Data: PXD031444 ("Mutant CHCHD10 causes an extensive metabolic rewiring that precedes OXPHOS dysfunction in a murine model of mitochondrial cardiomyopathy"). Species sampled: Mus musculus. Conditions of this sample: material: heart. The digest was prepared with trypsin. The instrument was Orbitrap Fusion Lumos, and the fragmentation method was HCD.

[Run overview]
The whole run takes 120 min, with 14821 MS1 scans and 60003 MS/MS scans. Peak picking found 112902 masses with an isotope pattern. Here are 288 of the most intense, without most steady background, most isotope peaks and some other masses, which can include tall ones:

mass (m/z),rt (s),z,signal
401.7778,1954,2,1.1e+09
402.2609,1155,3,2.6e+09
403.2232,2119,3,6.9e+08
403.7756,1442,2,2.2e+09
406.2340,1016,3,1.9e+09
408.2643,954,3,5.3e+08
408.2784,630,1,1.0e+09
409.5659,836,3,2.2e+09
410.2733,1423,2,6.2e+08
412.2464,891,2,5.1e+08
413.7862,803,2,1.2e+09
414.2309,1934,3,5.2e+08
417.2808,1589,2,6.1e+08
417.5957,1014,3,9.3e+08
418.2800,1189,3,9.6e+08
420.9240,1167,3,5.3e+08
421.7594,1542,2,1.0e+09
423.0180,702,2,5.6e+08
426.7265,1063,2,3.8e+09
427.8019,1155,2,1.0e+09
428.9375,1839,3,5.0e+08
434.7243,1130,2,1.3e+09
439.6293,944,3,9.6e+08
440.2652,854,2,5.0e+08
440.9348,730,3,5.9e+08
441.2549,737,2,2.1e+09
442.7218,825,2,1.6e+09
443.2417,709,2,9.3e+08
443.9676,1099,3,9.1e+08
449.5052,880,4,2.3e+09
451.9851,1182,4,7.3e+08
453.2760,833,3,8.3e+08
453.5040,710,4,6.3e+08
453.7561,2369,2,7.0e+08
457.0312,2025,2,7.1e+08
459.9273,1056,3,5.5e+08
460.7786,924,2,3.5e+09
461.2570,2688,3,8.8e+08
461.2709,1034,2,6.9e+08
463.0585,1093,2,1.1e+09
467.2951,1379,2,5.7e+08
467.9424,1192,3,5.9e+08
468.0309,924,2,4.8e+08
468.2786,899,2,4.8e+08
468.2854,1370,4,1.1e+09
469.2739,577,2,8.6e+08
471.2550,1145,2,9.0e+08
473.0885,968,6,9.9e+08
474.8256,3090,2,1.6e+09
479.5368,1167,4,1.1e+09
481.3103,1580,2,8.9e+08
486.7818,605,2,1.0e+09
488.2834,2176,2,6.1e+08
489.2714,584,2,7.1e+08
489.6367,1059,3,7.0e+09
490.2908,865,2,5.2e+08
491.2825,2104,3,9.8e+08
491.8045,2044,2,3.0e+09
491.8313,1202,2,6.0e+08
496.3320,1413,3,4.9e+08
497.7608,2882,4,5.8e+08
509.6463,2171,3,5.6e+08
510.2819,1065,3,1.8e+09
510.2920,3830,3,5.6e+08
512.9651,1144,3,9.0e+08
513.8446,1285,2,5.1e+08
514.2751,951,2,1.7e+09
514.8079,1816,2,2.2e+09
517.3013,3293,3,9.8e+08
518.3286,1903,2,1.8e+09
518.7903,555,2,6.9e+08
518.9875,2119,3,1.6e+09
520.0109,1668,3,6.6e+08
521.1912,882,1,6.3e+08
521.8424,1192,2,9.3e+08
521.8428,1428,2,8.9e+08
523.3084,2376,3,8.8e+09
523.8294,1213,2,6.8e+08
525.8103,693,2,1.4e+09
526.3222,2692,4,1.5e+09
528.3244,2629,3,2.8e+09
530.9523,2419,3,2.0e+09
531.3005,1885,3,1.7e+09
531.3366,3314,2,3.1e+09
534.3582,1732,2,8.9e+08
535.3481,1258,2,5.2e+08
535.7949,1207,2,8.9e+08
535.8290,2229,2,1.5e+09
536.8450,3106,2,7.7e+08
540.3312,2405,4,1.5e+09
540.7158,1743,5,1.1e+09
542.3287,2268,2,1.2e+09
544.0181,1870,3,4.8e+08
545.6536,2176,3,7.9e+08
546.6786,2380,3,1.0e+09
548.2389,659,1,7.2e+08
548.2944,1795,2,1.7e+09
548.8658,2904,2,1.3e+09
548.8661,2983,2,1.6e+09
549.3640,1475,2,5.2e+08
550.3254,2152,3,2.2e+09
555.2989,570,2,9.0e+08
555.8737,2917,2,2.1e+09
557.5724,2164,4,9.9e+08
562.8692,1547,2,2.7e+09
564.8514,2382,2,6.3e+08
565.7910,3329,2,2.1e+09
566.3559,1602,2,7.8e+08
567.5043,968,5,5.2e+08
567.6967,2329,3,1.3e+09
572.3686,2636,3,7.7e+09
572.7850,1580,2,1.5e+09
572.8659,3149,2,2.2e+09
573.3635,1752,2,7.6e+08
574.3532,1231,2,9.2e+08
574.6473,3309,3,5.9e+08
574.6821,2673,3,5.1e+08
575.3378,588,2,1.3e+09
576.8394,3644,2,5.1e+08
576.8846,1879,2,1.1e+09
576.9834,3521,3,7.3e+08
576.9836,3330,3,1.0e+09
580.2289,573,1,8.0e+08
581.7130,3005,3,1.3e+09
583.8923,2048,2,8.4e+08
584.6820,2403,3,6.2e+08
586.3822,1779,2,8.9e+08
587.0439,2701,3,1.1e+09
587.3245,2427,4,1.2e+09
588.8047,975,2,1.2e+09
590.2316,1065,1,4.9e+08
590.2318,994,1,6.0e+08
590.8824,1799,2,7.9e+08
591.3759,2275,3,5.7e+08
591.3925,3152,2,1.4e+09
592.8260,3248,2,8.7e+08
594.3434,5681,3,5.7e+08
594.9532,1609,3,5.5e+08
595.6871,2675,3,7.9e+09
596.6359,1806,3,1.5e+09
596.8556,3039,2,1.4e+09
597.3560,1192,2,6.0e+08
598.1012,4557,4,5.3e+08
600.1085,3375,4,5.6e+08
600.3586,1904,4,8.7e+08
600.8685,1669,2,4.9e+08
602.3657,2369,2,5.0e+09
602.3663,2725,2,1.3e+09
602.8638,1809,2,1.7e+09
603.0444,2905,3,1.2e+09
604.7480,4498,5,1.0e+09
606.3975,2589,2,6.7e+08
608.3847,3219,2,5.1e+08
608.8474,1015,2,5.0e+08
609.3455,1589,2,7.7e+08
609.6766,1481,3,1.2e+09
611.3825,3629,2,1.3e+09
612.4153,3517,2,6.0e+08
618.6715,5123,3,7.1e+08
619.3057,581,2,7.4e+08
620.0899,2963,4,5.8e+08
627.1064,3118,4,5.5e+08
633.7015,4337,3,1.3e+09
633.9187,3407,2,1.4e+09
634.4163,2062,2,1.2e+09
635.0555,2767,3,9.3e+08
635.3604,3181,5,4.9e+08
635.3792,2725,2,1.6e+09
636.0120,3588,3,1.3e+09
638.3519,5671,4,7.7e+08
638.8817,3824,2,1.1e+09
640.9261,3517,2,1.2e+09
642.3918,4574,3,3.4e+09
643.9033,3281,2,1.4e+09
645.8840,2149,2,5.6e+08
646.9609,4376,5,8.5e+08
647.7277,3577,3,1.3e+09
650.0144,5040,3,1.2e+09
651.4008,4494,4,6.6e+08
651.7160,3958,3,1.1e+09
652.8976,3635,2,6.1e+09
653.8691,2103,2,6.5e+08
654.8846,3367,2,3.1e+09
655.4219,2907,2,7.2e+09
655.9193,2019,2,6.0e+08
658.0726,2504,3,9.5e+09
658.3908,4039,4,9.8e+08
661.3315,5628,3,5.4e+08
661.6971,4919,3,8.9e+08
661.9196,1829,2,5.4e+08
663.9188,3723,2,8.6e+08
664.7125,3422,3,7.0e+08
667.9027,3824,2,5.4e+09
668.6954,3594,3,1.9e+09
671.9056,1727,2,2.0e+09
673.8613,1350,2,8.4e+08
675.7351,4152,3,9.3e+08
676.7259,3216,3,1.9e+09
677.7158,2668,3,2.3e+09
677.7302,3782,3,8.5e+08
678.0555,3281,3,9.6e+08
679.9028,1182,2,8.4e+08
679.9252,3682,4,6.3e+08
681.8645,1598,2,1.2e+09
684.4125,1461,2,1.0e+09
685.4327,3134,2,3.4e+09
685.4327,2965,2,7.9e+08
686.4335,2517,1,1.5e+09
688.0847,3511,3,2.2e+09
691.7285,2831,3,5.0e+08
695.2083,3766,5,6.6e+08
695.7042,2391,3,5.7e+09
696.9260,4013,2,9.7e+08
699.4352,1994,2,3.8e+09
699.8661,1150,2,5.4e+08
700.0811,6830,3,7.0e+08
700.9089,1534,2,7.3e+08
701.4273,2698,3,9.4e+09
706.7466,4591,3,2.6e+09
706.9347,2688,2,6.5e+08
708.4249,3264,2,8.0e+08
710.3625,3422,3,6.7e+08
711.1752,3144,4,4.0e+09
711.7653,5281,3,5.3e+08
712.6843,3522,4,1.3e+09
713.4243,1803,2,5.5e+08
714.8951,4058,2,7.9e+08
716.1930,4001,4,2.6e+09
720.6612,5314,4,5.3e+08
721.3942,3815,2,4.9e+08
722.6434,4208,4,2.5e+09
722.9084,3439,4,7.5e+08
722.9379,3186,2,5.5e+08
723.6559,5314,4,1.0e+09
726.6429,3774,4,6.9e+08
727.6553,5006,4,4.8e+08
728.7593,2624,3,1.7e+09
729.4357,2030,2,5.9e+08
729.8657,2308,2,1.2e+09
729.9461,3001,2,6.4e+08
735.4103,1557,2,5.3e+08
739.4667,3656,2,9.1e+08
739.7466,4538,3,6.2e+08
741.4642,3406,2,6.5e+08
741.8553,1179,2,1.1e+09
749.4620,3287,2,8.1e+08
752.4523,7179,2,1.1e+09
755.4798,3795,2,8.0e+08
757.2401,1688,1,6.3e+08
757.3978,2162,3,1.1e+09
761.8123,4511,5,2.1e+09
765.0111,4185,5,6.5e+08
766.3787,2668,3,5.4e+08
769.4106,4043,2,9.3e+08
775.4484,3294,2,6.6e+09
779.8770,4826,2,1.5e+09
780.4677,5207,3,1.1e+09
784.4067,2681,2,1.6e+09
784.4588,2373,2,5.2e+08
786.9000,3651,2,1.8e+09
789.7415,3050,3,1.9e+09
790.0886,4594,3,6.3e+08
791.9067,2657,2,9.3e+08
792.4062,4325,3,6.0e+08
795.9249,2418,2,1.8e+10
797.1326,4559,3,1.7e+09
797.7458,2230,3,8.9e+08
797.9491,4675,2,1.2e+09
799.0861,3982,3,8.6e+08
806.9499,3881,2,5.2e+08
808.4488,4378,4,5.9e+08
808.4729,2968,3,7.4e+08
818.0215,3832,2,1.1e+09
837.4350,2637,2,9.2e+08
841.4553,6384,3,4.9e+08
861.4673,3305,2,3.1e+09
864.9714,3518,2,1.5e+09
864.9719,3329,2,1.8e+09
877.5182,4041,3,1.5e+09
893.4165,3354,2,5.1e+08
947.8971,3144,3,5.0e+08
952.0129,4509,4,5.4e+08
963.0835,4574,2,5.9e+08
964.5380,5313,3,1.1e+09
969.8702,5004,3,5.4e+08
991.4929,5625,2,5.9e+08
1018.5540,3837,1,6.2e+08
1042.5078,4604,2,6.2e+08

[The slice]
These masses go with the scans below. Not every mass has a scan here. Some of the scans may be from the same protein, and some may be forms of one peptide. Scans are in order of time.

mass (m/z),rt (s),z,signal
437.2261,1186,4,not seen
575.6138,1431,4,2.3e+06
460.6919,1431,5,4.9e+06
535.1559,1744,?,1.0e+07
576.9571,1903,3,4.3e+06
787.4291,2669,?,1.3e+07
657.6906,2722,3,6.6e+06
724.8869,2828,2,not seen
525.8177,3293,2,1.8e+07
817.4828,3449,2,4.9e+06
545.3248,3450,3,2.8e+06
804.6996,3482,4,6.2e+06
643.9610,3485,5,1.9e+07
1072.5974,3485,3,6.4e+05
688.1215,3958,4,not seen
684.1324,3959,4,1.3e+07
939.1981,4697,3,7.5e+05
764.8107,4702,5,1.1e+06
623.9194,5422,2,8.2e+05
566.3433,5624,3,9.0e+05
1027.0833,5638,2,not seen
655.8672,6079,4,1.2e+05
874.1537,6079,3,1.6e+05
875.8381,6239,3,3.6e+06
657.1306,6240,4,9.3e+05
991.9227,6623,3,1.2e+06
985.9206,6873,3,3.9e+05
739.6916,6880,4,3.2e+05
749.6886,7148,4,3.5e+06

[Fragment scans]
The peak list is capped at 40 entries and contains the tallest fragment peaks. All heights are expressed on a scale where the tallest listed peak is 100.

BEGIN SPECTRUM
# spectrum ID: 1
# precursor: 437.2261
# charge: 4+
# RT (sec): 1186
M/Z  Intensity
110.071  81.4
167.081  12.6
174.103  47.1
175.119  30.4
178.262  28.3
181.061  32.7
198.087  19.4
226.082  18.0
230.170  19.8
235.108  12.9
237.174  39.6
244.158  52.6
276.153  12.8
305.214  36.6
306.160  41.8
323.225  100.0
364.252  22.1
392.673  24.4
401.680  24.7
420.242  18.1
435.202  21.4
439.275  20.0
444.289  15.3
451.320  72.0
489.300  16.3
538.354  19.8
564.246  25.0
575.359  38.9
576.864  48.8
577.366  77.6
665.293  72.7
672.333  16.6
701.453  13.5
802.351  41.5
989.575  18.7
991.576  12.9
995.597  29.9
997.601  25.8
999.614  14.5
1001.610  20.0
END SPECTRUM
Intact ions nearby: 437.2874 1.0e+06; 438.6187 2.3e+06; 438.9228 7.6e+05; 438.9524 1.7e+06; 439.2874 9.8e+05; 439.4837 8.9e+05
Annotated peaks:
| m/z | ion |
|---|---|
| 110.071 | Imm-H |
| 175.119 | y1 |
| 305.214 | intact tag |
| 306.160 | y2 |
| 392.673 | y6-H2O++ |
| 401.680 | y6++ |
| 435.202 | y3 |
| 564.246 | y4 |
| 665.293 | y5 |
| 802.351 | y6 |
Best match: [TMTpro]-QDPSVLHTEEMR
Certainty: 99%
Protein: Hsc70-interacting protein (St13, Q99L47)

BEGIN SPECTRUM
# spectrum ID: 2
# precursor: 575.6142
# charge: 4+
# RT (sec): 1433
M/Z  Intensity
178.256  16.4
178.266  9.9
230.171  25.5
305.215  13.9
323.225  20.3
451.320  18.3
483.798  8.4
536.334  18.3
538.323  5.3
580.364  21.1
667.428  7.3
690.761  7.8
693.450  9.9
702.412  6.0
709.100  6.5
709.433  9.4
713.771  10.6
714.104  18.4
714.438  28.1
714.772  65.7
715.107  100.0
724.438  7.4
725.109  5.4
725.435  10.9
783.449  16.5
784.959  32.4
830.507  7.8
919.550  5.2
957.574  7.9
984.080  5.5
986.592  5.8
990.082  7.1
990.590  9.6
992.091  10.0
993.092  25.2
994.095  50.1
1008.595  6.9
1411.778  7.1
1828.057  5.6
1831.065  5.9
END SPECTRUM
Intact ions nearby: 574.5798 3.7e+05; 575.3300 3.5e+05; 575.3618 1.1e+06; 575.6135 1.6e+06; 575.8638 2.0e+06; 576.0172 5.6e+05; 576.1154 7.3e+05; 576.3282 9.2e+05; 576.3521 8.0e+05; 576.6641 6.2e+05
Annotated peaks:
| m/z | ion |
|---|---|
| 305.215 | intact tag |
| 451.320 | y1 |
| 483.798 | b4++ |
| 536.334 | b7+++ |
| 580.364 | y2 |
| 667.428 | y6++ |
| 693.450 | y3 |
| 830.507 | y4 |
Best match: [TMTpro]-GK[TMTpro]GDK[TMTpro]AHIEK[TMTpro]
Certainty: 90%
Protein: 60 kDa heat shock protein, mitochondrial (Hspd1, P63038)

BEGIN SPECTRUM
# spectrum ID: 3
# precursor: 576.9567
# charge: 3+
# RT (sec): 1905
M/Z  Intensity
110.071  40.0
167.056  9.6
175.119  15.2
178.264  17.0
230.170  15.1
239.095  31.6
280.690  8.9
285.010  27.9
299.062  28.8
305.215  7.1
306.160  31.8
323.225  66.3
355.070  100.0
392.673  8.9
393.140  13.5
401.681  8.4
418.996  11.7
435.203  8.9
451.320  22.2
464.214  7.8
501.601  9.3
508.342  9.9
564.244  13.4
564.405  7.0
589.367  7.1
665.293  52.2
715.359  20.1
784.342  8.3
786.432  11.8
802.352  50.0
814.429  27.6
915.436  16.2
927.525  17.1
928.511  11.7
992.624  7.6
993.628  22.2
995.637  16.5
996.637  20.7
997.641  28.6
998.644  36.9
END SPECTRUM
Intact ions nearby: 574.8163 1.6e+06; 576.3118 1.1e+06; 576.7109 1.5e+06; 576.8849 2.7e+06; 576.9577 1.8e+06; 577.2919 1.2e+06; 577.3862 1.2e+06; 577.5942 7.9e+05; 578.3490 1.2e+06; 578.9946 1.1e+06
Against scan 1, this peptide measures about 17.03 Da lighter. The peaks in common include scan 1's y1, y2, y3, y4, y5, y6 and y6++.
Annotated peaks:
| m/z | ion |
|---|---|
| 110.071 | Imm-H |
| 175.119 | y1 |
| 305.215 | intact tag |
| 306.160 | y2 |
| 392.673 | y6-H2O++ |
| 401.681 | y6++ |
| 435.203 | y3 |
| 564.244 | y4 |
| 665.293 | y5 |
| 715.359 | b4 |
| 784.342 | y6-H2O |
| 786.432 | a5 |
| 802.352 | y6 |
| 814.429 | b5 |
| 915.436 | y7 |
Best match: [TMTpro]-Q[Ammonia-loss]DPSVLHTEEMR
Certainty: 70%
Protein: Hsc70-interacting protein (St13, Q99L47), if the peptide is right

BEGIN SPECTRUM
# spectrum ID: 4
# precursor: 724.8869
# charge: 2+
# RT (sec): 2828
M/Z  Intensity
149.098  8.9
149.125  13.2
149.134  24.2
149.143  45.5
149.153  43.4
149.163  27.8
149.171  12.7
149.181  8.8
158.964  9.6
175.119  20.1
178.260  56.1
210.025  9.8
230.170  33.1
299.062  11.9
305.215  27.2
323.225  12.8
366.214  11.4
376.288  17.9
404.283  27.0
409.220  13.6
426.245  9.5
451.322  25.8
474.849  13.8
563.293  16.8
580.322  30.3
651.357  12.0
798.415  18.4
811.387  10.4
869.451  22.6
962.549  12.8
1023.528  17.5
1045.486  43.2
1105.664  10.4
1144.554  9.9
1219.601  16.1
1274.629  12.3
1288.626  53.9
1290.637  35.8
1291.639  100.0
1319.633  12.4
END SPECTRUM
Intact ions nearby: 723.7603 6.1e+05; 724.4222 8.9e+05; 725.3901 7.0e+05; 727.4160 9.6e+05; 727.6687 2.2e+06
Annotated peaks:
| m/z | ion |
|---|---|
| 175.119 | y1 |
| 305.215 | intact tag |
| 376.288 | a1 |
| 404.283 | b1 |
| 409.220 | y4-NH3 |
| 426.245 | y4 |
| 563.293 | y6-NH3 |
| 580.322 | y6 |
| 651.357 | y7 |
| 798.415 | b4 |
| 811.387 | y8 |
| 869.451 | b5 |
| 1023.528 | b7 |
| 1045.486 | y10 |
Best match: [TMTpro]-VSFC[Carbamidomethyl]APGPPGR
Certainty: 99%
Protein: Ribonucleoprotein PTB-binding 1 (Raver1, Q9CW46)

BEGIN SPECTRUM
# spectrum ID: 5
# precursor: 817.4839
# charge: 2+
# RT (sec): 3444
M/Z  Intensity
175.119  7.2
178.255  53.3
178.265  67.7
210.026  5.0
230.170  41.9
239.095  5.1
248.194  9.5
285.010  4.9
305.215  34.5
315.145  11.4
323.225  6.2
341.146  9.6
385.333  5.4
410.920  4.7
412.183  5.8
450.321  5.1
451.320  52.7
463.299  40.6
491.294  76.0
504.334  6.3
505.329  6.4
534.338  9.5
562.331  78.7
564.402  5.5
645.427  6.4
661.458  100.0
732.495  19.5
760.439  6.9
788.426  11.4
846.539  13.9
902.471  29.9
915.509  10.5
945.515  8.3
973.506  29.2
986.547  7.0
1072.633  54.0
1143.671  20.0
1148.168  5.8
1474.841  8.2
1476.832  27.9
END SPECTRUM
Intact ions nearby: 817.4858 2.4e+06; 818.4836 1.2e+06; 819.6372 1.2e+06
Annotated peaks:
| m/z | ion |
|---|---|
| 305.215 | intact tag |
| 341.146 | int(PEN) |
| 412.183 | int(APEN) |
| 451.320 | y1 |
| 463.299 | a1 |
| 491.294 | b1 |
| 534.338 | a2 |
| 562.331 | b2 |
| 564.402 | y2 |
| 661.458 | y3 |
| 732.495 | y4 |
| 788.426 | b4 |
| 846.539 | y5 |
| 902.471 | b5 |
| 945.515 | a6 |
| 973.506 | b6 |
| 1072.633 | y7 |
| 1143.671 | y8 |
Best match: [TMTpro]-WAPENAPLK[TMTpro]
Certainty: 99%
Protein: Cofilin-1 (Cfl1, P18760)

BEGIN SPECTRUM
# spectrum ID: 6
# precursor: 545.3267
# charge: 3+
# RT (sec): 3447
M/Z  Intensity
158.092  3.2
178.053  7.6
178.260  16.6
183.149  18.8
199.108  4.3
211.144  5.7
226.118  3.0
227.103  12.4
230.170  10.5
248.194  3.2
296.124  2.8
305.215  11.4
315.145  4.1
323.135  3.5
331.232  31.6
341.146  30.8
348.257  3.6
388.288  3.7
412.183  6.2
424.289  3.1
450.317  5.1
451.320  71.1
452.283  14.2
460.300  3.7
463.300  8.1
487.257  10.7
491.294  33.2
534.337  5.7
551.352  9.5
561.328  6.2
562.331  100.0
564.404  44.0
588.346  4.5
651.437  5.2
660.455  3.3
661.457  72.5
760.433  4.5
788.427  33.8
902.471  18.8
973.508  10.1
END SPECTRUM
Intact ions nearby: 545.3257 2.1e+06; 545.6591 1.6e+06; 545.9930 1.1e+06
The same neutral mass as scan 5, at another charge and at about the same time. The peaks in common include that scan's b1, b2, b4, b5, b6, y1, y2 and y3.
Annotated peaks:
| m/z | ion |
|---|---|
| 183.149 | int(PL-CO) |
| 199.108 | int(PE-CO) |
| 211.144 | int(PL) |
| 227.103 | int(PE) |
| 305.215 | intact tag |
| 323.135 | int(PEN-H2O) |
| 331.232 | y3++ |
| 341.146 | int(PEN) |
| 412.183 | int(APEN) |
| 451.320 | y1 |
| 463.300 | a1 |
| 491.294 | b1 |
| 534.337 | a2 |
| 562.331 | b2 |
| 564.404 | y2 |
| 661.457 | y3 |
| 760.433 | a4 |
| 788.427 | b4 |
| 902.471 | b5 |
| 973.508 | b6 |
Best match: [TMTpro]-WAPENAPLK[TMTpro]
Certainty: 99%
Protein: Cofilin-1 (Cfl1, P18760)

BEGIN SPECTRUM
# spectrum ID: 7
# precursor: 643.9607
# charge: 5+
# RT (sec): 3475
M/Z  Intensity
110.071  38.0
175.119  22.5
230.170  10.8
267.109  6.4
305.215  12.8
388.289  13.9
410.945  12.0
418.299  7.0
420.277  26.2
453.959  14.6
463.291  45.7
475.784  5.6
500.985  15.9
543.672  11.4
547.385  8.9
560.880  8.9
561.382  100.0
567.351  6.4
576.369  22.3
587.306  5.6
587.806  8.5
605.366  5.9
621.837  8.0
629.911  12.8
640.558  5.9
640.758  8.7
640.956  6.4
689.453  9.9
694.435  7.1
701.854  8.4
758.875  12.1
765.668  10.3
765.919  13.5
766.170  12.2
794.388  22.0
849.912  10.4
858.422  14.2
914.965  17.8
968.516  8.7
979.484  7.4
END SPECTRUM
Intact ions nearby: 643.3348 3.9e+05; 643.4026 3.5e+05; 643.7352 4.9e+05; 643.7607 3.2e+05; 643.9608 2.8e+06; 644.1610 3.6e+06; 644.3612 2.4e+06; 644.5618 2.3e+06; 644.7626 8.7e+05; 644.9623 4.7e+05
Annotated peaks:
| m/z | ion |
|---|---|
| 110.071 | Imm-H |
| 175.119 | y1 |
| 267.109 | int(HE) |
| 305.215 | intact tag |
| 418.299 | b1 |
| 420.277 | b6+++ |
| 463.291 | b7+++ |
| 475.784 | y5++ |
| 500.985 | b8+++ |
| 543.672 | b9+++ |
| 561.382 | b5++ |
| 567.351 | b10+++ |
| 576.369 | b3 |
| 605.366 | b11+++ |
| 621.837 | y7++ |
| 629.911 | b6++ |
| 640.558 | precursor-NH3^5 |
| 640.758 | precursor-NH3^5 isotope |
| 640.956 | precursor-NH3^5 2nd isotope |
| 689.453 | b4 |
| 694.435 | b7++ |
| 701.854 | y8++ |
| 758.875 | y9++ |
| 794.388 | y10++ |
| 849.912 | y11-NH3++ |
| 858.422 | y11++ |
| 914.965 | y12++ |
| 979.484 | y13++ |
Best match: [TMTpro]-LTGIK[TMTpro]HELQANC[Carbamidomethyl]YEEVK[TMTpro]DR
Certainty: 99%
Protein: Cofilin-1 (Cfl1, P18760)

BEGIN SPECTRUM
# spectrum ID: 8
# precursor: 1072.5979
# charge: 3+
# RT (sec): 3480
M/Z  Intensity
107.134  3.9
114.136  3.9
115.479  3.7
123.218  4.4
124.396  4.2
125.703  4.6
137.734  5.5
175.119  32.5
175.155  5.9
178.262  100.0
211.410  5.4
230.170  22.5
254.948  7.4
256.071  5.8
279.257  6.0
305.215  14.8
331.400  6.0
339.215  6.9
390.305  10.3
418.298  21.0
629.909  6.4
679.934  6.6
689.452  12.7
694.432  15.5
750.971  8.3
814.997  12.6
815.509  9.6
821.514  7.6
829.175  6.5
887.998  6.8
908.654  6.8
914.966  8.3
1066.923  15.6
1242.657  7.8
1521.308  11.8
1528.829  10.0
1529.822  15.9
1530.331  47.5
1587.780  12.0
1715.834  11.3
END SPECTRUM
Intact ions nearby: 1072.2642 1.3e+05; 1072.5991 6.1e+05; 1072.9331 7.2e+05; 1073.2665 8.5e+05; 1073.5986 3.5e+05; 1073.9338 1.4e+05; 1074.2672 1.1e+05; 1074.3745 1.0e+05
Same neutral mass as scan 7, in a different charge state and at about the same time. Shared peaks include that scan's b1, b4, b6++, b7++, y1 and y12++.
Annotated peaks:
| m/z | ion |
|---|---|
| 175.119 | y1 |
| 305.215 | intact tag |
| 390.305 | a1 |
| 418.298 | b1 |
| 629.909 | b6++ |
| 689.452 | b4 |
| 694.432 | b7++ |
| 750.971 | b8++ |
| 814.997 | b9++ |
| 821.514 | y4 |
| 914.966 | y12++ |
| 1066.923 | precursor-NH3+++ |
| 1242.657 | y7 |
| 1521.308 | b18++ |
| 1587.780 | y10 |
| 1715.834 | y11 |
Best match: [TMTpro]-LTGIK[TMTpro]HELQANC[Carbamidomethyl]YEEVK[TMTpro]DR
Certainty: 99%
Protein: Cofilin-1 (Cfl1, P18760)

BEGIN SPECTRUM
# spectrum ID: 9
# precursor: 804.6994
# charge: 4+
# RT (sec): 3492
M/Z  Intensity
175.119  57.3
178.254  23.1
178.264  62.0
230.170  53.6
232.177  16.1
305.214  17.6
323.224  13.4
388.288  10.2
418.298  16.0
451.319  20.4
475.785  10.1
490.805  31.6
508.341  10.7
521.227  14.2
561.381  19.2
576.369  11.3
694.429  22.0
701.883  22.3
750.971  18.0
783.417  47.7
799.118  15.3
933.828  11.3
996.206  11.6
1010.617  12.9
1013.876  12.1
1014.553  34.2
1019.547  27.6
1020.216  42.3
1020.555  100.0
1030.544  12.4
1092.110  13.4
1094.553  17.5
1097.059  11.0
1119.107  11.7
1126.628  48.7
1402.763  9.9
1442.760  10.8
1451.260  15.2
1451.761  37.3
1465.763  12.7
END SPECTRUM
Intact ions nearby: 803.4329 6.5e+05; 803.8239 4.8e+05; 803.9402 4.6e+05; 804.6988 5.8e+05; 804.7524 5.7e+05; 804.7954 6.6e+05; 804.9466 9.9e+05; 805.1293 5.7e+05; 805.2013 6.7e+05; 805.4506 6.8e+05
Same neutral mass as scan 7, at another charge and at about the same time. The peaks in common include that scan's b1, b3, b5++, b7++, y1 and y5++.
Annotated peaks:
| m/z | ion |
|---|---|
| 175.119 | y1 |
| 305.214 | intact tag |
| 418.298 | b1 |
| 475.785 | y5++ |
| 561.381 | b5++ |
| 576.369 | b3 |
| 694.429 | b7++ |
| 750.971 | b8++ |
| 1014.553 | b18+++ |
Best match: [TMTpro]-LTGIK[TMTpro]HELQANC[Carbamidomethyl]YEEVK[TMTpro]DR
Certainty: 90%
Protein: Cofilin-1 (Cfl1, P18760)

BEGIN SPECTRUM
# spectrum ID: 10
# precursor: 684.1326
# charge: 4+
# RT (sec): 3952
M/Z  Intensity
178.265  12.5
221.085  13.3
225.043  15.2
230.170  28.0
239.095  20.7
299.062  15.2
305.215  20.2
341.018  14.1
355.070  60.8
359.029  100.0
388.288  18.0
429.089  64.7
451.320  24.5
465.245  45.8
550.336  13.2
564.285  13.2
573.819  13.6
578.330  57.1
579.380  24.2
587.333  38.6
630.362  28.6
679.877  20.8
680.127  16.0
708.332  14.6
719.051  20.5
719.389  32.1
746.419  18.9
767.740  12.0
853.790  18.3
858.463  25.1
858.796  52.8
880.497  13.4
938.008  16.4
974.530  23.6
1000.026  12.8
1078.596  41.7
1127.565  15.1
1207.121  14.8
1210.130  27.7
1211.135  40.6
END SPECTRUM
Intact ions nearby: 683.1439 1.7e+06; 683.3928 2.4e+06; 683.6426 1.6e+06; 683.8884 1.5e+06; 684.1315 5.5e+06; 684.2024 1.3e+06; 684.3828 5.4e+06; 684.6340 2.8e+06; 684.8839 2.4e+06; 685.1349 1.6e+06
Annotated peaks:
| m/z | ion |
|---|---|
| 305.215 | intact tag |
| 451.320 | y1 |
| 465.245 | b1 |
| 550.336 | a2 |
| 564.285 | y7++ |
| 578.330 | b2 |
| 579.380 | y2 |
| 587.333 | y10+++ |
| 679.877 | precursor-NH3++++ |
| 680.127 | precursor-NH3++++ isotope |
| 746.419 | b4 |
| 880.497 | y10++ |
| 938.008 | y11++ |
| 974.530 | b6 |
| 1078.596 | y14++ |
| 1127.565 | y7 |
Best match: [TMTpro]-C[Carbamidomethyl]IPALDSLK[TMTpro]PANEDQK[TMTpro] and a sodium ion in place of a proton (+21.982 Da), position not fixed by the fragments
Certainty: 90%
Protein: 60 kDa heat shock protein, mitochondrial (Hspd1, P63038)

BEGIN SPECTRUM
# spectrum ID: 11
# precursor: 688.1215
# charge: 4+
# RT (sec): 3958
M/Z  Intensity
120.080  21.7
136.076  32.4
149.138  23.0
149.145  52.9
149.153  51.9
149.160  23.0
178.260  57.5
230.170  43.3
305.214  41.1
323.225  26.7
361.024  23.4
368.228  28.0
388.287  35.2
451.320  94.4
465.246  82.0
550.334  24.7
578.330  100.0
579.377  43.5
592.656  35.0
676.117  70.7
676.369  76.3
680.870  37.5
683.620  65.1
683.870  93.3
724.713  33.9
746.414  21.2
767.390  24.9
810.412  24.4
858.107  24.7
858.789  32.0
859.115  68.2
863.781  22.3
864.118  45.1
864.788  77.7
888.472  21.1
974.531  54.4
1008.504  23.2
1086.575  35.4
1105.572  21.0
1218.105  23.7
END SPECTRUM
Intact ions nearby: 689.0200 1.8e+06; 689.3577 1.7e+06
Annotated peaks:
| m/z | ion |
|---|---|
| 305.214 | intact tag |
| 451.320 | y1 |
| 465.246 | b1 |
| 550.334 | a2 |
| 578.330 | b2 |
| 579.377 | y2 |
| 592.656 | y10+++ |
| 683.620 | precursor-H2O++++ |
| 683.870 | precursor-NH3++++ |
| 724.713 | y14+++ |
| 746.414 | b4 |
| 888.472 | y10++ |
| 974.531 | b6 |
| 1086.575 | y14++ |
Best match: [TMTpro]-C[Carbamidomethyl]IPALDSLK[TMTpro]PANEDQK[TMTpro] plus a calcium ion in place of two protons (+37.947 Da), site not determined
Certainty: 40%
Protein: 60 kDa heat shock protein, mitochondrial (Hspd1, P63038), if the peptide is right

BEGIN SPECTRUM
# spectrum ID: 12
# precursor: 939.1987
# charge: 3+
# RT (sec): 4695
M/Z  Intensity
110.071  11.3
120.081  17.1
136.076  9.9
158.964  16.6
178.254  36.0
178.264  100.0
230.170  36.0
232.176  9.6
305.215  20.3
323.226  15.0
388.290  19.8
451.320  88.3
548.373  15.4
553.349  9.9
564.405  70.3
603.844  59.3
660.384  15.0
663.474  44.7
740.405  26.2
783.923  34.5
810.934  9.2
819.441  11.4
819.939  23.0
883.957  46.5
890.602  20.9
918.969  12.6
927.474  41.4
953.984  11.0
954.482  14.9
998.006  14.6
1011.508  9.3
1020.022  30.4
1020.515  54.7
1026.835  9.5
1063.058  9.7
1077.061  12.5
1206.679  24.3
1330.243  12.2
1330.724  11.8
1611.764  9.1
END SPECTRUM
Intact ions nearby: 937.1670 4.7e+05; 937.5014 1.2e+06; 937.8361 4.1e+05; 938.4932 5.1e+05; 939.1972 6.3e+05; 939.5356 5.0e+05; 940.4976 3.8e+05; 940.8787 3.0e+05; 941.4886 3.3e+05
Annotated peaks:
| m/z | ion |
|---|---|
| 136.076 | Imm-Y |
| 305.215 | intact tag |
| 451.320 | y1 |
| 564.405 | y2 |
| 603.844 | b8++ |
| 660.384 | b9++ |
| 663.474 | y3 |
| 740.405 | b10++ |
| 783.923 | b11++ |
| 819.441 | b12++ |
| 819.939 | b12++ isotope |
| 883.957 | b13++ |
| 890.602 | y5 |
| 918.969 | b14-NH3++ |
| 927.474 | b14++ |
| 953.984 | b15-H2O++ |
| 954.482 | b15-NH3++ |
| 1011.508 | b16-NH3++ |
| 1020.022 | b16++ |
| 1020.515 | b16++ isotope |
| 1206.679 | b8 |
Best match: [TMTpro]-SLRVPAYDLC[Carbamidomethyl]SAESANLVLK[TMTpro] picked at isotope +1
Certainty: 99%
Protein: von Willebrand factor A domain-containing protein 5A (Vwa5a, Q99KC8)

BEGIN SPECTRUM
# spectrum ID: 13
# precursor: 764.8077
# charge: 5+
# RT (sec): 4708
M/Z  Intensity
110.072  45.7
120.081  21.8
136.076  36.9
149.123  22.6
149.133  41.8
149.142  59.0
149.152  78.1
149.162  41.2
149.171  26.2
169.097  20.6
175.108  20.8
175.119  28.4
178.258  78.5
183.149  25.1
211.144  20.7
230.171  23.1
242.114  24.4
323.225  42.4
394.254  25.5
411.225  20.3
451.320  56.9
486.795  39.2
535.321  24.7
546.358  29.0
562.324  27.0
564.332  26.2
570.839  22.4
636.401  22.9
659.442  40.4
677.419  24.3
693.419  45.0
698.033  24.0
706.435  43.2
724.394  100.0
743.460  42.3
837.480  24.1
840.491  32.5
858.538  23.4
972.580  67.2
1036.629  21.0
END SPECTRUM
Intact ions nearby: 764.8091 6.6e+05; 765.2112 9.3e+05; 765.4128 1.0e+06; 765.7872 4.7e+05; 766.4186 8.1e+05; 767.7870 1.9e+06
Annotated peaks: none made
Best match: none found

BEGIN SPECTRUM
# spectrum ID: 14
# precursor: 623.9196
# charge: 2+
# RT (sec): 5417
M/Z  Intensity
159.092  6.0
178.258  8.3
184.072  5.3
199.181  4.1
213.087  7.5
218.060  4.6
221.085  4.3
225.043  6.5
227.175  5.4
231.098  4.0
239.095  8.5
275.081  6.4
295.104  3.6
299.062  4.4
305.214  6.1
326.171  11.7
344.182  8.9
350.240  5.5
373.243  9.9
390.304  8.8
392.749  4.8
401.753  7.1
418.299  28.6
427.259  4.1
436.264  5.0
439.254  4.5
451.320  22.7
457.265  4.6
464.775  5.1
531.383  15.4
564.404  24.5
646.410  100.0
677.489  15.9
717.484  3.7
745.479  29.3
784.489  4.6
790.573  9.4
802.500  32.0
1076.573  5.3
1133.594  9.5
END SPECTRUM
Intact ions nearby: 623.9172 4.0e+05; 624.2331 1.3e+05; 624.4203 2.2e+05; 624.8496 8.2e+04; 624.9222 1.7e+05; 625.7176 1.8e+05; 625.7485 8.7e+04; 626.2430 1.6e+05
Annotated peaks:
| m/z | ion |
|---|---|
| 213.087 | b2-H2O |
| 231.098 | b2 |
| 305.214 | intact tag |
| 326.171 | b3-H2O |
| 344.182 | b3 |
| 439.254 | b4-H2O |
| 451.320 | y1 |
| 457.265 | b4 |
| 564.404 | y2 |
| 677.489 | y3 |
| 790.573 | y4 |
Best match: ETLLLLLK[TMTpro]
Certainty: 95%
Protein: von Willebrand factor A domain-containing protein 5A (Vwa5a, Q99KC8)

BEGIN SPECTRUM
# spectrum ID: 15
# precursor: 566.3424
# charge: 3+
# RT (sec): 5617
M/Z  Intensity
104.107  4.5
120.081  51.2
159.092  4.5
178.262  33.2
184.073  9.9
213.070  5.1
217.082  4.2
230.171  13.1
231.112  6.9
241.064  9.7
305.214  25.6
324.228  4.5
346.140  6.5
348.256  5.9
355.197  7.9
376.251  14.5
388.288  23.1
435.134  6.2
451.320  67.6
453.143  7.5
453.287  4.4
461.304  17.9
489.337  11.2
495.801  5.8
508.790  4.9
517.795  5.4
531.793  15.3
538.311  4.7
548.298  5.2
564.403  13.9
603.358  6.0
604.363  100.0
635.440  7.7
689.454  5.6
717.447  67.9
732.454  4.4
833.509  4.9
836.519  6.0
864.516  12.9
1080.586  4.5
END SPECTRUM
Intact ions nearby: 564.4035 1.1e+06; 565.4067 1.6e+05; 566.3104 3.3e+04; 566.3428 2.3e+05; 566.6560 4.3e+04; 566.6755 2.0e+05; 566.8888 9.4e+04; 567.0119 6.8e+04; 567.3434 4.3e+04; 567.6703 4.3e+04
Annotated peaks:
| m/z | ion |
|---|---|
| 120.081 | Imm-F |
| 305.214 | intact tag |
| 346.140 | int(FTD[Dehydrated]) |
| 348.256 | a1 |
| 376.251 | b1 |
| 451.320 | y1 |
| 489.337 | b2 |
| 564.403 | y2 |
| 604.363 | b3 |
| 635.440 | y3 |
| 689.454 | a4 |
| 717.447 | b4 |
| 732.454 | y4 |
| 833.509 | y5 |
| 836.519 | a5 |
| 864.516 | b5 |
Best match: [TMTpro]-AIDLFTD[Dehydrated]AIK[TMTpro]
Certainty: 80%
Other candidates: [TMTpro]-AIDLFT[Dehydrated]DAIK[TMTpro] (prob. 10%)
Protein: Hsc70-interacting protein (St13, Q99L47)

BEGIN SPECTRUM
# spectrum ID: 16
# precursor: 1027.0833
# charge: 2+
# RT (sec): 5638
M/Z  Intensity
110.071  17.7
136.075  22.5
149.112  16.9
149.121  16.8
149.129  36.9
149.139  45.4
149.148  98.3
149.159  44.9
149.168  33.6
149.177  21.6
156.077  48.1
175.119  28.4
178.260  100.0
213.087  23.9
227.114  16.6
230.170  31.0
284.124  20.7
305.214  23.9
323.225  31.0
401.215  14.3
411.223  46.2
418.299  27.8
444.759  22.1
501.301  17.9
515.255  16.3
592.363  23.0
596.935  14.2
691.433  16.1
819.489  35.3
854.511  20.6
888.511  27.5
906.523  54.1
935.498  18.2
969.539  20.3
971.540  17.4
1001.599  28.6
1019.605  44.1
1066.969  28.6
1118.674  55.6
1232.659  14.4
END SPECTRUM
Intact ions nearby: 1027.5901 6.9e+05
Annotated peaks:
| m/z | ion |
|---|---|
| 110.071 | Imm-H |
| 156.077 | y1 |
| 227.114 | y2 |
| 305.214 | intact tag |
| 411.223 | int(PALE) |
| 418.299 | b1 |
| 592.363 | b3 |
| 691.433 | b4 |
| 819.489 | b5 |
| 888.511 | b6-H2O |
| 906.523 | b6 |
| 935.498 | y9 |
| 1001.599 | b7-H2O |
| 1019.605 | b7 |
| 1118.674 | b8 |
Best match: [TMTpro]-ISSVQSIVPALEIANAH
Certainty: 99%
Protein: 60 kDa heat shock protein, mitochondrial (Hspd1, P63038)

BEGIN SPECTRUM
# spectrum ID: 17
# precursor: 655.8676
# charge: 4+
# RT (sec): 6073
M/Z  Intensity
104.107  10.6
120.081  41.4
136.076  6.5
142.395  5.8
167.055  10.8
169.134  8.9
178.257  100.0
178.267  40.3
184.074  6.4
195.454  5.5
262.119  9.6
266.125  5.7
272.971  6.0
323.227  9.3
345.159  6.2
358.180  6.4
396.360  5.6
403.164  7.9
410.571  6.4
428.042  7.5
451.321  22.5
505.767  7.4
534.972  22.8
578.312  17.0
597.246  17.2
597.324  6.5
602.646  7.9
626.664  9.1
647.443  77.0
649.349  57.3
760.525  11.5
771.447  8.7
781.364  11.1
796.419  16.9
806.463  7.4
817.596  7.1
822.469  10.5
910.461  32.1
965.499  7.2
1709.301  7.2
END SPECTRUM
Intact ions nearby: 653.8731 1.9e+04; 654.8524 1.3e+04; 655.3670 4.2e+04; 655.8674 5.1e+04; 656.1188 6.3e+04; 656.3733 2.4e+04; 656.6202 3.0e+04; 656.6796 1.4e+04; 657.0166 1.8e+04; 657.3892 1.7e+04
Annotated peaks:
| m/z | ion |
|---|---|
| 120.081 | Imm-F |
| 262.119 | int(FN) |
| 266.125 | int(AGH) |
| 345.159 | int(ALC[Carbamidomethyl]) |
| 403.164 | int(LC[Carbamidomethyl]E) |
| 451.321 | y1 |
| 578.312 | b3 |
| 647.443 | y3 |
| 649.349 | b4 |
| 760.525 | y4 |
| 796.419 | b5 |
| 806.463 | y12++ |
| 910.461 | b6 |
Best match: [TMTpro]-ESGAFNVALC[Carbamidomethyl]ELAGHLPVK[TMTpro]
Certainty: 90%
Protein: GDP-D-glucose phosphorylase 1 (Gdpgp1, Q3TLS3)

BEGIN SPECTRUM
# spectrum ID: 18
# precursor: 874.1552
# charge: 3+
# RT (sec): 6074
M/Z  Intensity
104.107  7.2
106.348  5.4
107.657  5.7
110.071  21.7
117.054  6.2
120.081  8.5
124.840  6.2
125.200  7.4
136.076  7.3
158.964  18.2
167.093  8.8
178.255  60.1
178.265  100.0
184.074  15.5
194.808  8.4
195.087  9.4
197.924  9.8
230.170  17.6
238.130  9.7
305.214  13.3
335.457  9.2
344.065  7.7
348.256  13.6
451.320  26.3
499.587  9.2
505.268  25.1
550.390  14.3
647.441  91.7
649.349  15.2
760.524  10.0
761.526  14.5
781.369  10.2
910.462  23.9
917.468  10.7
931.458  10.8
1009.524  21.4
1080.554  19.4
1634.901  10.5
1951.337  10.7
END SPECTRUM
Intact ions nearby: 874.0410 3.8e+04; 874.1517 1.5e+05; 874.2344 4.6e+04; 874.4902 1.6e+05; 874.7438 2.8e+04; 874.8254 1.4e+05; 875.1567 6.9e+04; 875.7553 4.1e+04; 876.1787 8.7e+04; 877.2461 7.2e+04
Same neutral mass as scan 17, in a different charge state and at about the same time. Recurring here: scan 17's b4, b6, y1, y3 and y4.
Annotated peaks:
| m/z | ion |
|---|---|
| 110.071 | Imm-H |
| 120.081 | Imm-F |
| 305.214 | intact tag |
| 451.320 | y1 |
| 550.390 | y2 |
| 647.441 | y3 |
| 649.349 | b4 |
| 760.524 | y4 |
| 910.462 | b6 |
| 1009.524 | b7 |
| 1080.554 | b8 |
Best match: [TMTpro]-ESGAFNVALC[Carbamidomethyl]ELAGHLPVK[TMTpro]
Certainty: 90%
Protein: GDP-D-glucose phosphorylase 1 (Gdpgp1, Q3TLS3)

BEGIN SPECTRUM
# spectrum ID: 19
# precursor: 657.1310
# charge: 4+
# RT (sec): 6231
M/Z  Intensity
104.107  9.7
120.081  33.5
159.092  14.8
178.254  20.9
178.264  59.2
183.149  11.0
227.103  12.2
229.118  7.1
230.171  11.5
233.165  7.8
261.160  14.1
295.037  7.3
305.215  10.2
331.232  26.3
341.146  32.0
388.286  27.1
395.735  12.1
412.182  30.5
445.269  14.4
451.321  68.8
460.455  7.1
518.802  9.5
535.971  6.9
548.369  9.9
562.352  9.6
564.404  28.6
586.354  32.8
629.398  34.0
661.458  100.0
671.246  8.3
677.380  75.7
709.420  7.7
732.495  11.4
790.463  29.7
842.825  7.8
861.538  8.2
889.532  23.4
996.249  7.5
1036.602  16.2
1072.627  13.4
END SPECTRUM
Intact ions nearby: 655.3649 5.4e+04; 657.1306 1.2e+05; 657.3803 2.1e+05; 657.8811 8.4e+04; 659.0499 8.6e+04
Relative to scan 6, this peptide measures about 991.54 Da heavier. Recurring here: that scan's y1, y2, y3 and y3++.
Annotated peaks:
| m/z | ion |
|---|---|
| 120.081 | Imm-F |
| 159.092 | Imm-W |
| 227.103 | int(PE) |
| 229.118 | int(DL) |
| 233.165 | int(FI-CO) |
| 261.160 | int(FI) |
| 305.215 | intact tag |
| 331.232 | y3++ |
| 341.146 | int(PEN) |
| 395.735 | b4++ |
| 412.182 | int(APEN) |
| 445.269 | b5++ |
| 451.321 | y1 |
| 518.802 | b6++ |
| 562.352 | b2 |
| 564.404 | y2 |
| 661.458 | y3 |
| 677.380 | b3 |
| 732.495 | y4 |
| 790.463 | b4 |
| 861.538 | a5 |
| 889.532 | b5 |
| 1036.602 | b6 |
| 1072.627 | y7 |
Best match: K[TMTpro]EDLVFIFWAPENAPLK[TMTpro]
Certainty: 90%
Other candidates: [TMTpro]-KEDLVFIFWAPENAPLK[TMTpro] (prob. 5%)
Protein: Cofilin-1 (Cfl1, P18760)

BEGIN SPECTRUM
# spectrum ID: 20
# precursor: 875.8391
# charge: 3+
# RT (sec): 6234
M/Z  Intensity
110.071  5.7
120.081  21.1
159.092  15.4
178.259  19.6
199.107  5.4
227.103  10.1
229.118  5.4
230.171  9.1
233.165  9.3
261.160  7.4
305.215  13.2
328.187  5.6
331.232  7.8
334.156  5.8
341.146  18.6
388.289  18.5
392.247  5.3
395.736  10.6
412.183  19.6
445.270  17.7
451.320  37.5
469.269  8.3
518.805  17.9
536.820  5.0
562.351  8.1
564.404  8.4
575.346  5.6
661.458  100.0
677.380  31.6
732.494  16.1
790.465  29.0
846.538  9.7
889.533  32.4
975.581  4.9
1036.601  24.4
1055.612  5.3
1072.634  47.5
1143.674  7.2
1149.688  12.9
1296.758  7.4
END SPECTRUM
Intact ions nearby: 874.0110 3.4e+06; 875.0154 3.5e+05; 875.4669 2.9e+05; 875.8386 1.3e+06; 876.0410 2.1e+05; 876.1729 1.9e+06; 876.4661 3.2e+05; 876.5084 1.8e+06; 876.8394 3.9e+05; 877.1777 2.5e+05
The same neutral mass as scan 19, at another charge and at about the same time. Shared peaks include that scan's b6, b6++, y1, y2, y3, y3++, y4 and y7.
Annotated peaks:
| m/z | ion |
|---|---|
| 120.081 | Imm-F |
| 159.092 | Imm-W |
| 199.107 | int(PE-CO) |
| 227.103 | int(PE) |
| 229.118 | int(DL) |
| 233.165 | int(FI-CO) |
| 261.160 | int(FI) |
| 305.215 | intact tag |
| 328.187 | int(DLV) |
| 331.232 | y3++ |
| 334.156 | int(FW) |
| 341.146 | int(PEN) |
| 395.736 | b4++ |
| 412.183 | int(APEN) |
| 445.270 | b5++ |
| 451.320 | y1 |
| 518.805 | b6++ |
| 536.820 | y7++ |
| 562.351 | b2 |
| 564.404 | y2 |
| 575.346 | b7++ |
| 661.458 | y3 |
| 677.380 | b3 |
| 732.494 | y4 |
| 790.465 | b4 |
| 846.538 | y5 |
| 889.533 | b5 |
| 975.581 | y6 |
| 1036.601 | b6 |
| 1055.612 | y7-NH3 |
| 1072.634 | y7 |
| 1143.674 | y8 |
| 1149.688 | b7 |
| 1296.758 | b8 |
Best match: K[TMTpro]EDLVFIFWAPENAPLK[TMTpro]
Certainty: 90%
Other candidates: [TMTpro]-KEDLVFIFWAPENAPLK[TMTpro] (prob. 10%)
Protein: Cofilin-1 (Cfl1, P18760)

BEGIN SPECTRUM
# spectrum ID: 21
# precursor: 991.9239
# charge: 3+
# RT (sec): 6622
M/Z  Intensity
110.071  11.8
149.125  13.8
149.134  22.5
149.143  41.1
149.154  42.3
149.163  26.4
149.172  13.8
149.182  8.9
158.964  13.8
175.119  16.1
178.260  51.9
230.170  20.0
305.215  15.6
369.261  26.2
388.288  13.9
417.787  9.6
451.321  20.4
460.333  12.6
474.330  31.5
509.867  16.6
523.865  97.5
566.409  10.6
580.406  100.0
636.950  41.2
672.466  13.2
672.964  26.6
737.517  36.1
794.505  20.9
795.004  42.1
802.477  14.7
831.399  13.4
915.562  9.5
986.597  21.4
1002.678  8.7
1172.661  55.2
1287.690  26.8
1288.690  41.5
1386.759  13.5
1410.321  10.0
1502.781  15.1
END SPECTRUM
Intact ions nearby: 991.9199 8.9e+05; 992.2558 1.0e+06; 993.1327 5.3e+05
Annotated peaks:
| m/z | ion |
|---|---|
| 175.119 | y1 |
| 305.215 | intact tag |
| 369.261 | b1++ |
| 417.787 | b2++ |
| 474.330 | b3++ |
| 523.865 | b4++ |
| 580.406 | b5++ |
| 636.950 | b6++ |
| 672.466 | b7++ |
| 737.517 | b1 |
| 794.505 | b9++ |
| 802.477 | y7 |
| 915.562 | y8 |
| 986.597 | y9 |
| 1172.661 | y11 |
| 1287.690 | y12 |
| 1288.690 | y12 isotope |
| 1386.759 | y13 |
Best match: [TMTpro]-K[TMTpro]PLVIIAEDVDGEALSTLVLNR
Certainty: 99%
Protein: 60 kDa heat shock protein, mitochondrial (Hspd1, P63038)

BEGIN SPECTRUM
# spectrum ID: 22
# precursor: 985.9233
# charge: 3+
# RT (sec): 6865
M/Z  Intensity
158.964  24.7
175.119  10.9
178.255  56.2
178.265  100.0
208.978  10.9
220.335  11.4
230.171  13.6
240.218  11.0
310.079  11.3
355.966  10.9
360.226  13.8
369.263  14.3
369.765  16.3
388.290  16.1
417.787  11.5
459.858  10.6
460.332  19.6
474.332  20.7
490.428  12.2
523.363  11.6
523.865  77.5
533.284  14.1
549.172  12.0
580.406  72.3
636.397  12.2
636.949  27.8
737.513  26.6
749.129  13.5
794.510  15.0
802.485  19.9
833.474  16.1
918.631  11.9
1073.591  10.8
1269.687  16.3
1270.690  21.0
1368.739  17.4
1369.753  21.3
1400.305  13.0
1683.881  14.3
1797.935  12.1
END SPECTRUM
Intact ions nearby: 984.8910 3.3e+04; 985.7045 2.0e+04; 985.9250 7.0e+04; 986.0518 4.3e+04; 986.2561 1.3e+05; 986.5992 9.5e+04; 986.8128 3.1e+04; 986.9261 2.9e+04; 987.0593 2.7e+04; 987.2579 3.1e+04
Annotated peaks:
| m/z | ion |
|---|---|
| 175.119 | y1 |
| 369.263 | b1++ |
| 417.787 | b2++ |
| 474.332 | b3++ |
| 523.865 | b4++ |
| 580.406 | b5++ |
| 636.949 | b6++ |
| 737.513 | b1 |
| 794.510 | b9++ |
| 802.485 | y7 |
| 1269.687 | y12 |
| 1270.690 | y12 isotope |
| 1368.739 | y13 |
| 1369.753 | y13 isotope |
| 1683.881 | y16 |
Best match: [TMTpro]-K[TMTpro]PLVIIAEDVD[Dehydrated]GEALSTLVLNR
Certainty: 25%
Other candidates: [TMTpro]-K[TMTpro]PLVIIAEDVDGE[Dehydrated]ALSTLVLNR (prob. 10%)
Protein: 60 kDa heat shock protein, mitochondrial (Hspd1, P63038), if the peptide is right

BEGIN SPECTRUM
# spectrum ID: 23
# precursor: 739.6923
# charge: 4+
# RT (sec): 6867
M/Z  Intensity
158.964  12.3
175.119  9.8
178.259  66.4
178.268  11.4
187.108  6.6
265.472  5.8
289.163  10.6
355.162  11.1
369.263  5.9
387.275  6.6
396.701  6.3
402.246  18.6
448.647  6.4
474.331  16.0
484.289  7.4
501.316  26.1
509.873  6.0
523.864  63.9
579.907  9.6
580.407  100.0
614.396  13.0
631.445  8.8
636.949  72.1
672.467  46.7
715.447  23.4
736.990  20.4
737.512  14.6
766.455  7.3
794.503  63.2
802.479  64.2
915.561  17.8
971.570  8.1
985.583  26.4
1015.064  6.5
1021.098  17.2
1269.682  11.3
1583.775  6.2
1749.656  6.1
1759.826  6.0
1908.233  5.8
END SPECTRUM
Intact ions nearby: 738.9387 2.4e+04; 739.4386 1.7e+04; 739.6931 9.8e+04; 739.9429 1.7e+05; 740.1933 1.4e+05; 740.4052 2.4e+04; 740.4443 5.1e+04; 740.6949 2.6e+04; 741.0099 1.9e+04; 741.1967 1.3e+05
Compared with scan 21, the neutral mass is about 18.01 Da lighter. The peaks in common include scan 21's b4++, b5++, b6++, b7++, b9++, y1, y7 and y8. Shifted by that mass: that scan's y12 to 1269.682.
Annotated peaks:
| m/z | ion |
|---|---|
| 175.119 | y1 |
| 289.163 | y2 |
| 369.263 | b1++ |
| 402.246 | y3 |
| 474.331 | b3++ |
| 484.289 | y4-NH3 |
| 501.316 | y4 |
| 523.864 | b4++ |
| 580.407 | b5++ |
| 614.396 | y5 |
| 636.949 | b6++ |
| 672.467 | b7++ |
| 715.447 | y6 |
| 736.990 | b8++ |
| 737.512 | b1 |
| 794.503 | b9++ |
| 802.479 | y7 |
| 915.561 | y8 |
| 985.583 | b13++ |
| 1021.098 | b14++ |
| 1269.682 | y12 |
Best match: [TMTpro]-K[TMTpro]PLVIIAEDVD[Dehydrated]GEALSTLVLNR
Certainty: 60%
Other candidates: [TMTpro]-K[TMTpro]PLVIIAEDVDGE[Dehydrated]ALSTLVLNR (prob. 25%)
Protein: 60 kDa heat shock protein, mitochondrial (Hspd1, P63038)

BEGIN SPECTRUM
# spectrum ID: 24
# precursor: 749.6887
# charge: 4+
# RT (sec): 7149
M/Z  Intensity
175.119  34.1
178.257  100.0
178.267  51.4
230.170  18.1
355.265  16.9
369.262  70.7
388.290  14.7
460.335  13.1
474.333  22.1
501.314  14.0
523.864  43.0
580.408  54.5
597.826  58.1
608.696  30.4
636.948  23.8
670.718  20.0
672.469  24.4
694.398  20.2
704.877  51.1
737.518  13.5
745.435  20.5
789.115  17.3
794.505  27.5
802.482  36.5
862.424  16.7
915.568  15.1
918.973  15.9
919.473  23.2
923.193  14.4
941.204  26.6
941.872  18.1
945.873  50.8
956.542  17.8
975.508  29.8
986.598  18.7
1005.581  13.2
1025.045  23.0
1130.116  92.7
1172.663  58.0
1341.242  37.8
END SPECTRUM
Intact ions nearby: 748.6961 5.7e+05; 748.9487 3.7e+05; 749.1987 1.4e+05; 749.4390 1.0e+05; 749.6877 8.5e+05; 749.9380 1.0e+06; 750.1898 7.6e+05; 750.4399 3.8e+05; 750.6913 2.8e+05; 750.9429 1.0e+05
Compared with scan 21, the neutral mass is about 21.98 Da heavier. Recurring here: scan 21's b5++, b6++, b7++, b9++, y1, y7, y8 and y9.
Annotated peaks:
| m/z | ion |
|---|---|
| 175.119 | y1 |
| 369.262 | b1++ |
| 474.333 | b3++ |
| 501.314 | y4 |
| 523.864 | b4++ |
| 580.408 | b5++ |
| 597.826 | y11++ |
| 636.948 | b6++ |
| 672.469 | b7++ |
| 704.877 | y13++ |
| 737.518 | b1 |
| 745.435 | precursor-NH3++++ |
| 794.505 | b9++ |
| 802.482 | y7 |
| 862.424 | y16++ |
| 915.568 | y8 |
| 918.973 | y17++ |
| 919.473 | y17++ isotope |
| 975.508 | y18++ |
| 986.598 | y9 |
| 1005.581 | b13++ |
| 1025.045 | y19++ |
| 1130.116 | y21++ |
Best match: [TMTpro]-K[TMTpro]PLVIIAEDVDGEALSTLVLNR, carrying a sodium ion in place of a proton (+21.982 Da) at an undetermined site
Certainty: 90%
Protein: 60 kDa heat shock protein, mitochondrial (Hspd1, P63038)

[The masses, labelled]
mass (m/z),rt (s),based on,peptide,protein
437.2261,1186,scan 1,[TMTpro]-QDPSVLHTEEMR,St13
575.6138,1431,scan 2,[TMTpro]-GK[TMTpro]GDK[TMTpro]AHIEK[TMTpro],Hspd1
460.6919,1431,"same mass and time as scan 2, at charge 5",[TMTpro]-GK[TMTpro]GDK[TMTpro]AHIEK[TMTpro],Hspd1
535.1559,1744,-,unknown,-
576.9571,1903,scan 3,[TMTpro]-Q[Ammonia-loss]DPSVLHTEEMR (uncertain),"St13, if the peptide is right"
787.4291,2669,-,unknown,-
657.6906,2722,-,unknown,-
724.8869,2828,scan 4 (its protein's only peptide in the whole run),[TMTpro]-VSFC[Carbamidomethyl]APGPPGR,Raver1 (rests on one peptide)
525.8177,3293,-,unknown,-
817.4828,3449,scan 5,[TMTpro]-WAPENAPLK[TMTpro],Cfl1
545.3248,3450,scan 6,[TMTpro]-WAPENAPLK[TMTpro],Cfl1
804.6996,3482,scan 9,[TMTpro]-LTGIK[TMTpro]HELQANC[Carbamidomethyl]YEEVK[TMTpro]DR,Cfl1
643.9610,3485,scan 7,[TMTpro]-LTGIK[TMTpro]HELQANC[Carbamidomethyl]YEEVK[TMTpro]DR,Cfl1
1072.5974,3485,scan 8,[TMTpro]-LTGIK[TMTpro]HELQANC[Carbamidomethyl]YEEVK[TMTpro]DR,Cfl1
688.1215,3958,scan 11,"[TMTpro]-C[Carbamidomethyl]IPALDSLK[TMTpro]PANEDQK[TMTpro] plus a calcium ion in place of two protons (+37.947 Da), site not determined (only a guess)","Hspd1, if the peptide is right"
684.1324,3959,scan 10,[TMTpro]-C[Carbamidomethyl]IPALDSLK[TMTpro]PANEDQK[TMTpro] + a sodium ion in place of a proton (+21.982 Da) (site open),Hspd1
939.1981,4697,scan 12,[TMTpro]-SLRVPAYDLC[Carbamidomethyl]SAESANLVLK[TMTpro] picked at isotope +1,Vwa5a
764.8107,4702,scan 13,unknown,-
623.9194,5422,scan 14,ETLLLLLK[TMTpro],Vwa5a
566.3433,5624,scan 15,[TMTpro]-AIDLFTD[Dehydrated]AIK[TMTpro] (site uncertain),St13
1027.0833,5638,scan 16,[TMTpro]-ISSVQSIVPALEIANAH,Hspd1
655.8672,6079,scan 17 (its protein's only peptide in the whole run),[TMTpro]-ESGAFNVALC[Carbamidomethyl]ELAGHLPVK[TMTpro],Gdpgp1 (rests on one peptide)
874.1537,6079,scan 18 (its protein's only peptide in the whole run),[TMTpro]-ESGAFNVALC[Carbamidomethyl]ELAGHLPVK[TMTpro],Gdpgp1 (rests on one peptide)
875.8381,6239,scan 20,K[TMTpro]EDLVFIFWAPENAPLK[TMTpro] (site uncertain),Cfl1
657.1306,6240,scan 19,K[TMTpro]EDLVFIFWAPENAPLK[TMTpro] (site uncertain),Cfl1
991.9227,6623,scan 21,[TMTpro]-K[TMTpro]PLVIIAEDVDGEALSTLVLNR,Hspd1
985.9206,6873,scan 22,[TMTpro]-K[TMTpro]PLVIIAEDVD[Dehydrated]GEALSTLVLNR (only a guess),"Hspd1, if the peptide is right"
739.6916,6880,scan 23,[TMTpro]-K[TMTpro]PLVIIAEDVD[Dehydrated]GEALSTLVLNR (site uncertain),Hspd1
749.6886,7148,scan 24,[TMTpro]-K[TMTpro]PLVIIAEDVDGEALSTLVLNR with a sodium ion in place of a proton (+21.982 Da) (unlocalised),Hspd1

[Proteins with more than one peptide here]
- Scans 1 and 15: 2 peptides of Hsc70-interacting protein (St13, Q99L47). These scans cover residues 18-29 and 132-141 of its 371 residues. Scan 3 may belong here too.
- Scans 2, 10, 16, 21, 23 and 24: 4 peptides of 60 kDa heat shock protein, mitochondrial (Hspd1, P63038). These scans cover residues 251-267, 269-290, 360-369 and 447-462 of its 573 residues. Scans 11 and 22 may belong here too.
- Scans 5, 6, 7, 8, 9, 19 and 20: 3 peptides of Cofilin-1 (Cfl1, P18760). These scans cover residues 96-112 and 128-146 of its 166 residues.
- Scans 12 and 14: 2 peptides of von Willebrand factor A domain-containing protein 5A (Vwa5a, Q99KC8). These scans cover residues 311-318 and 636-655 of its 793 residues.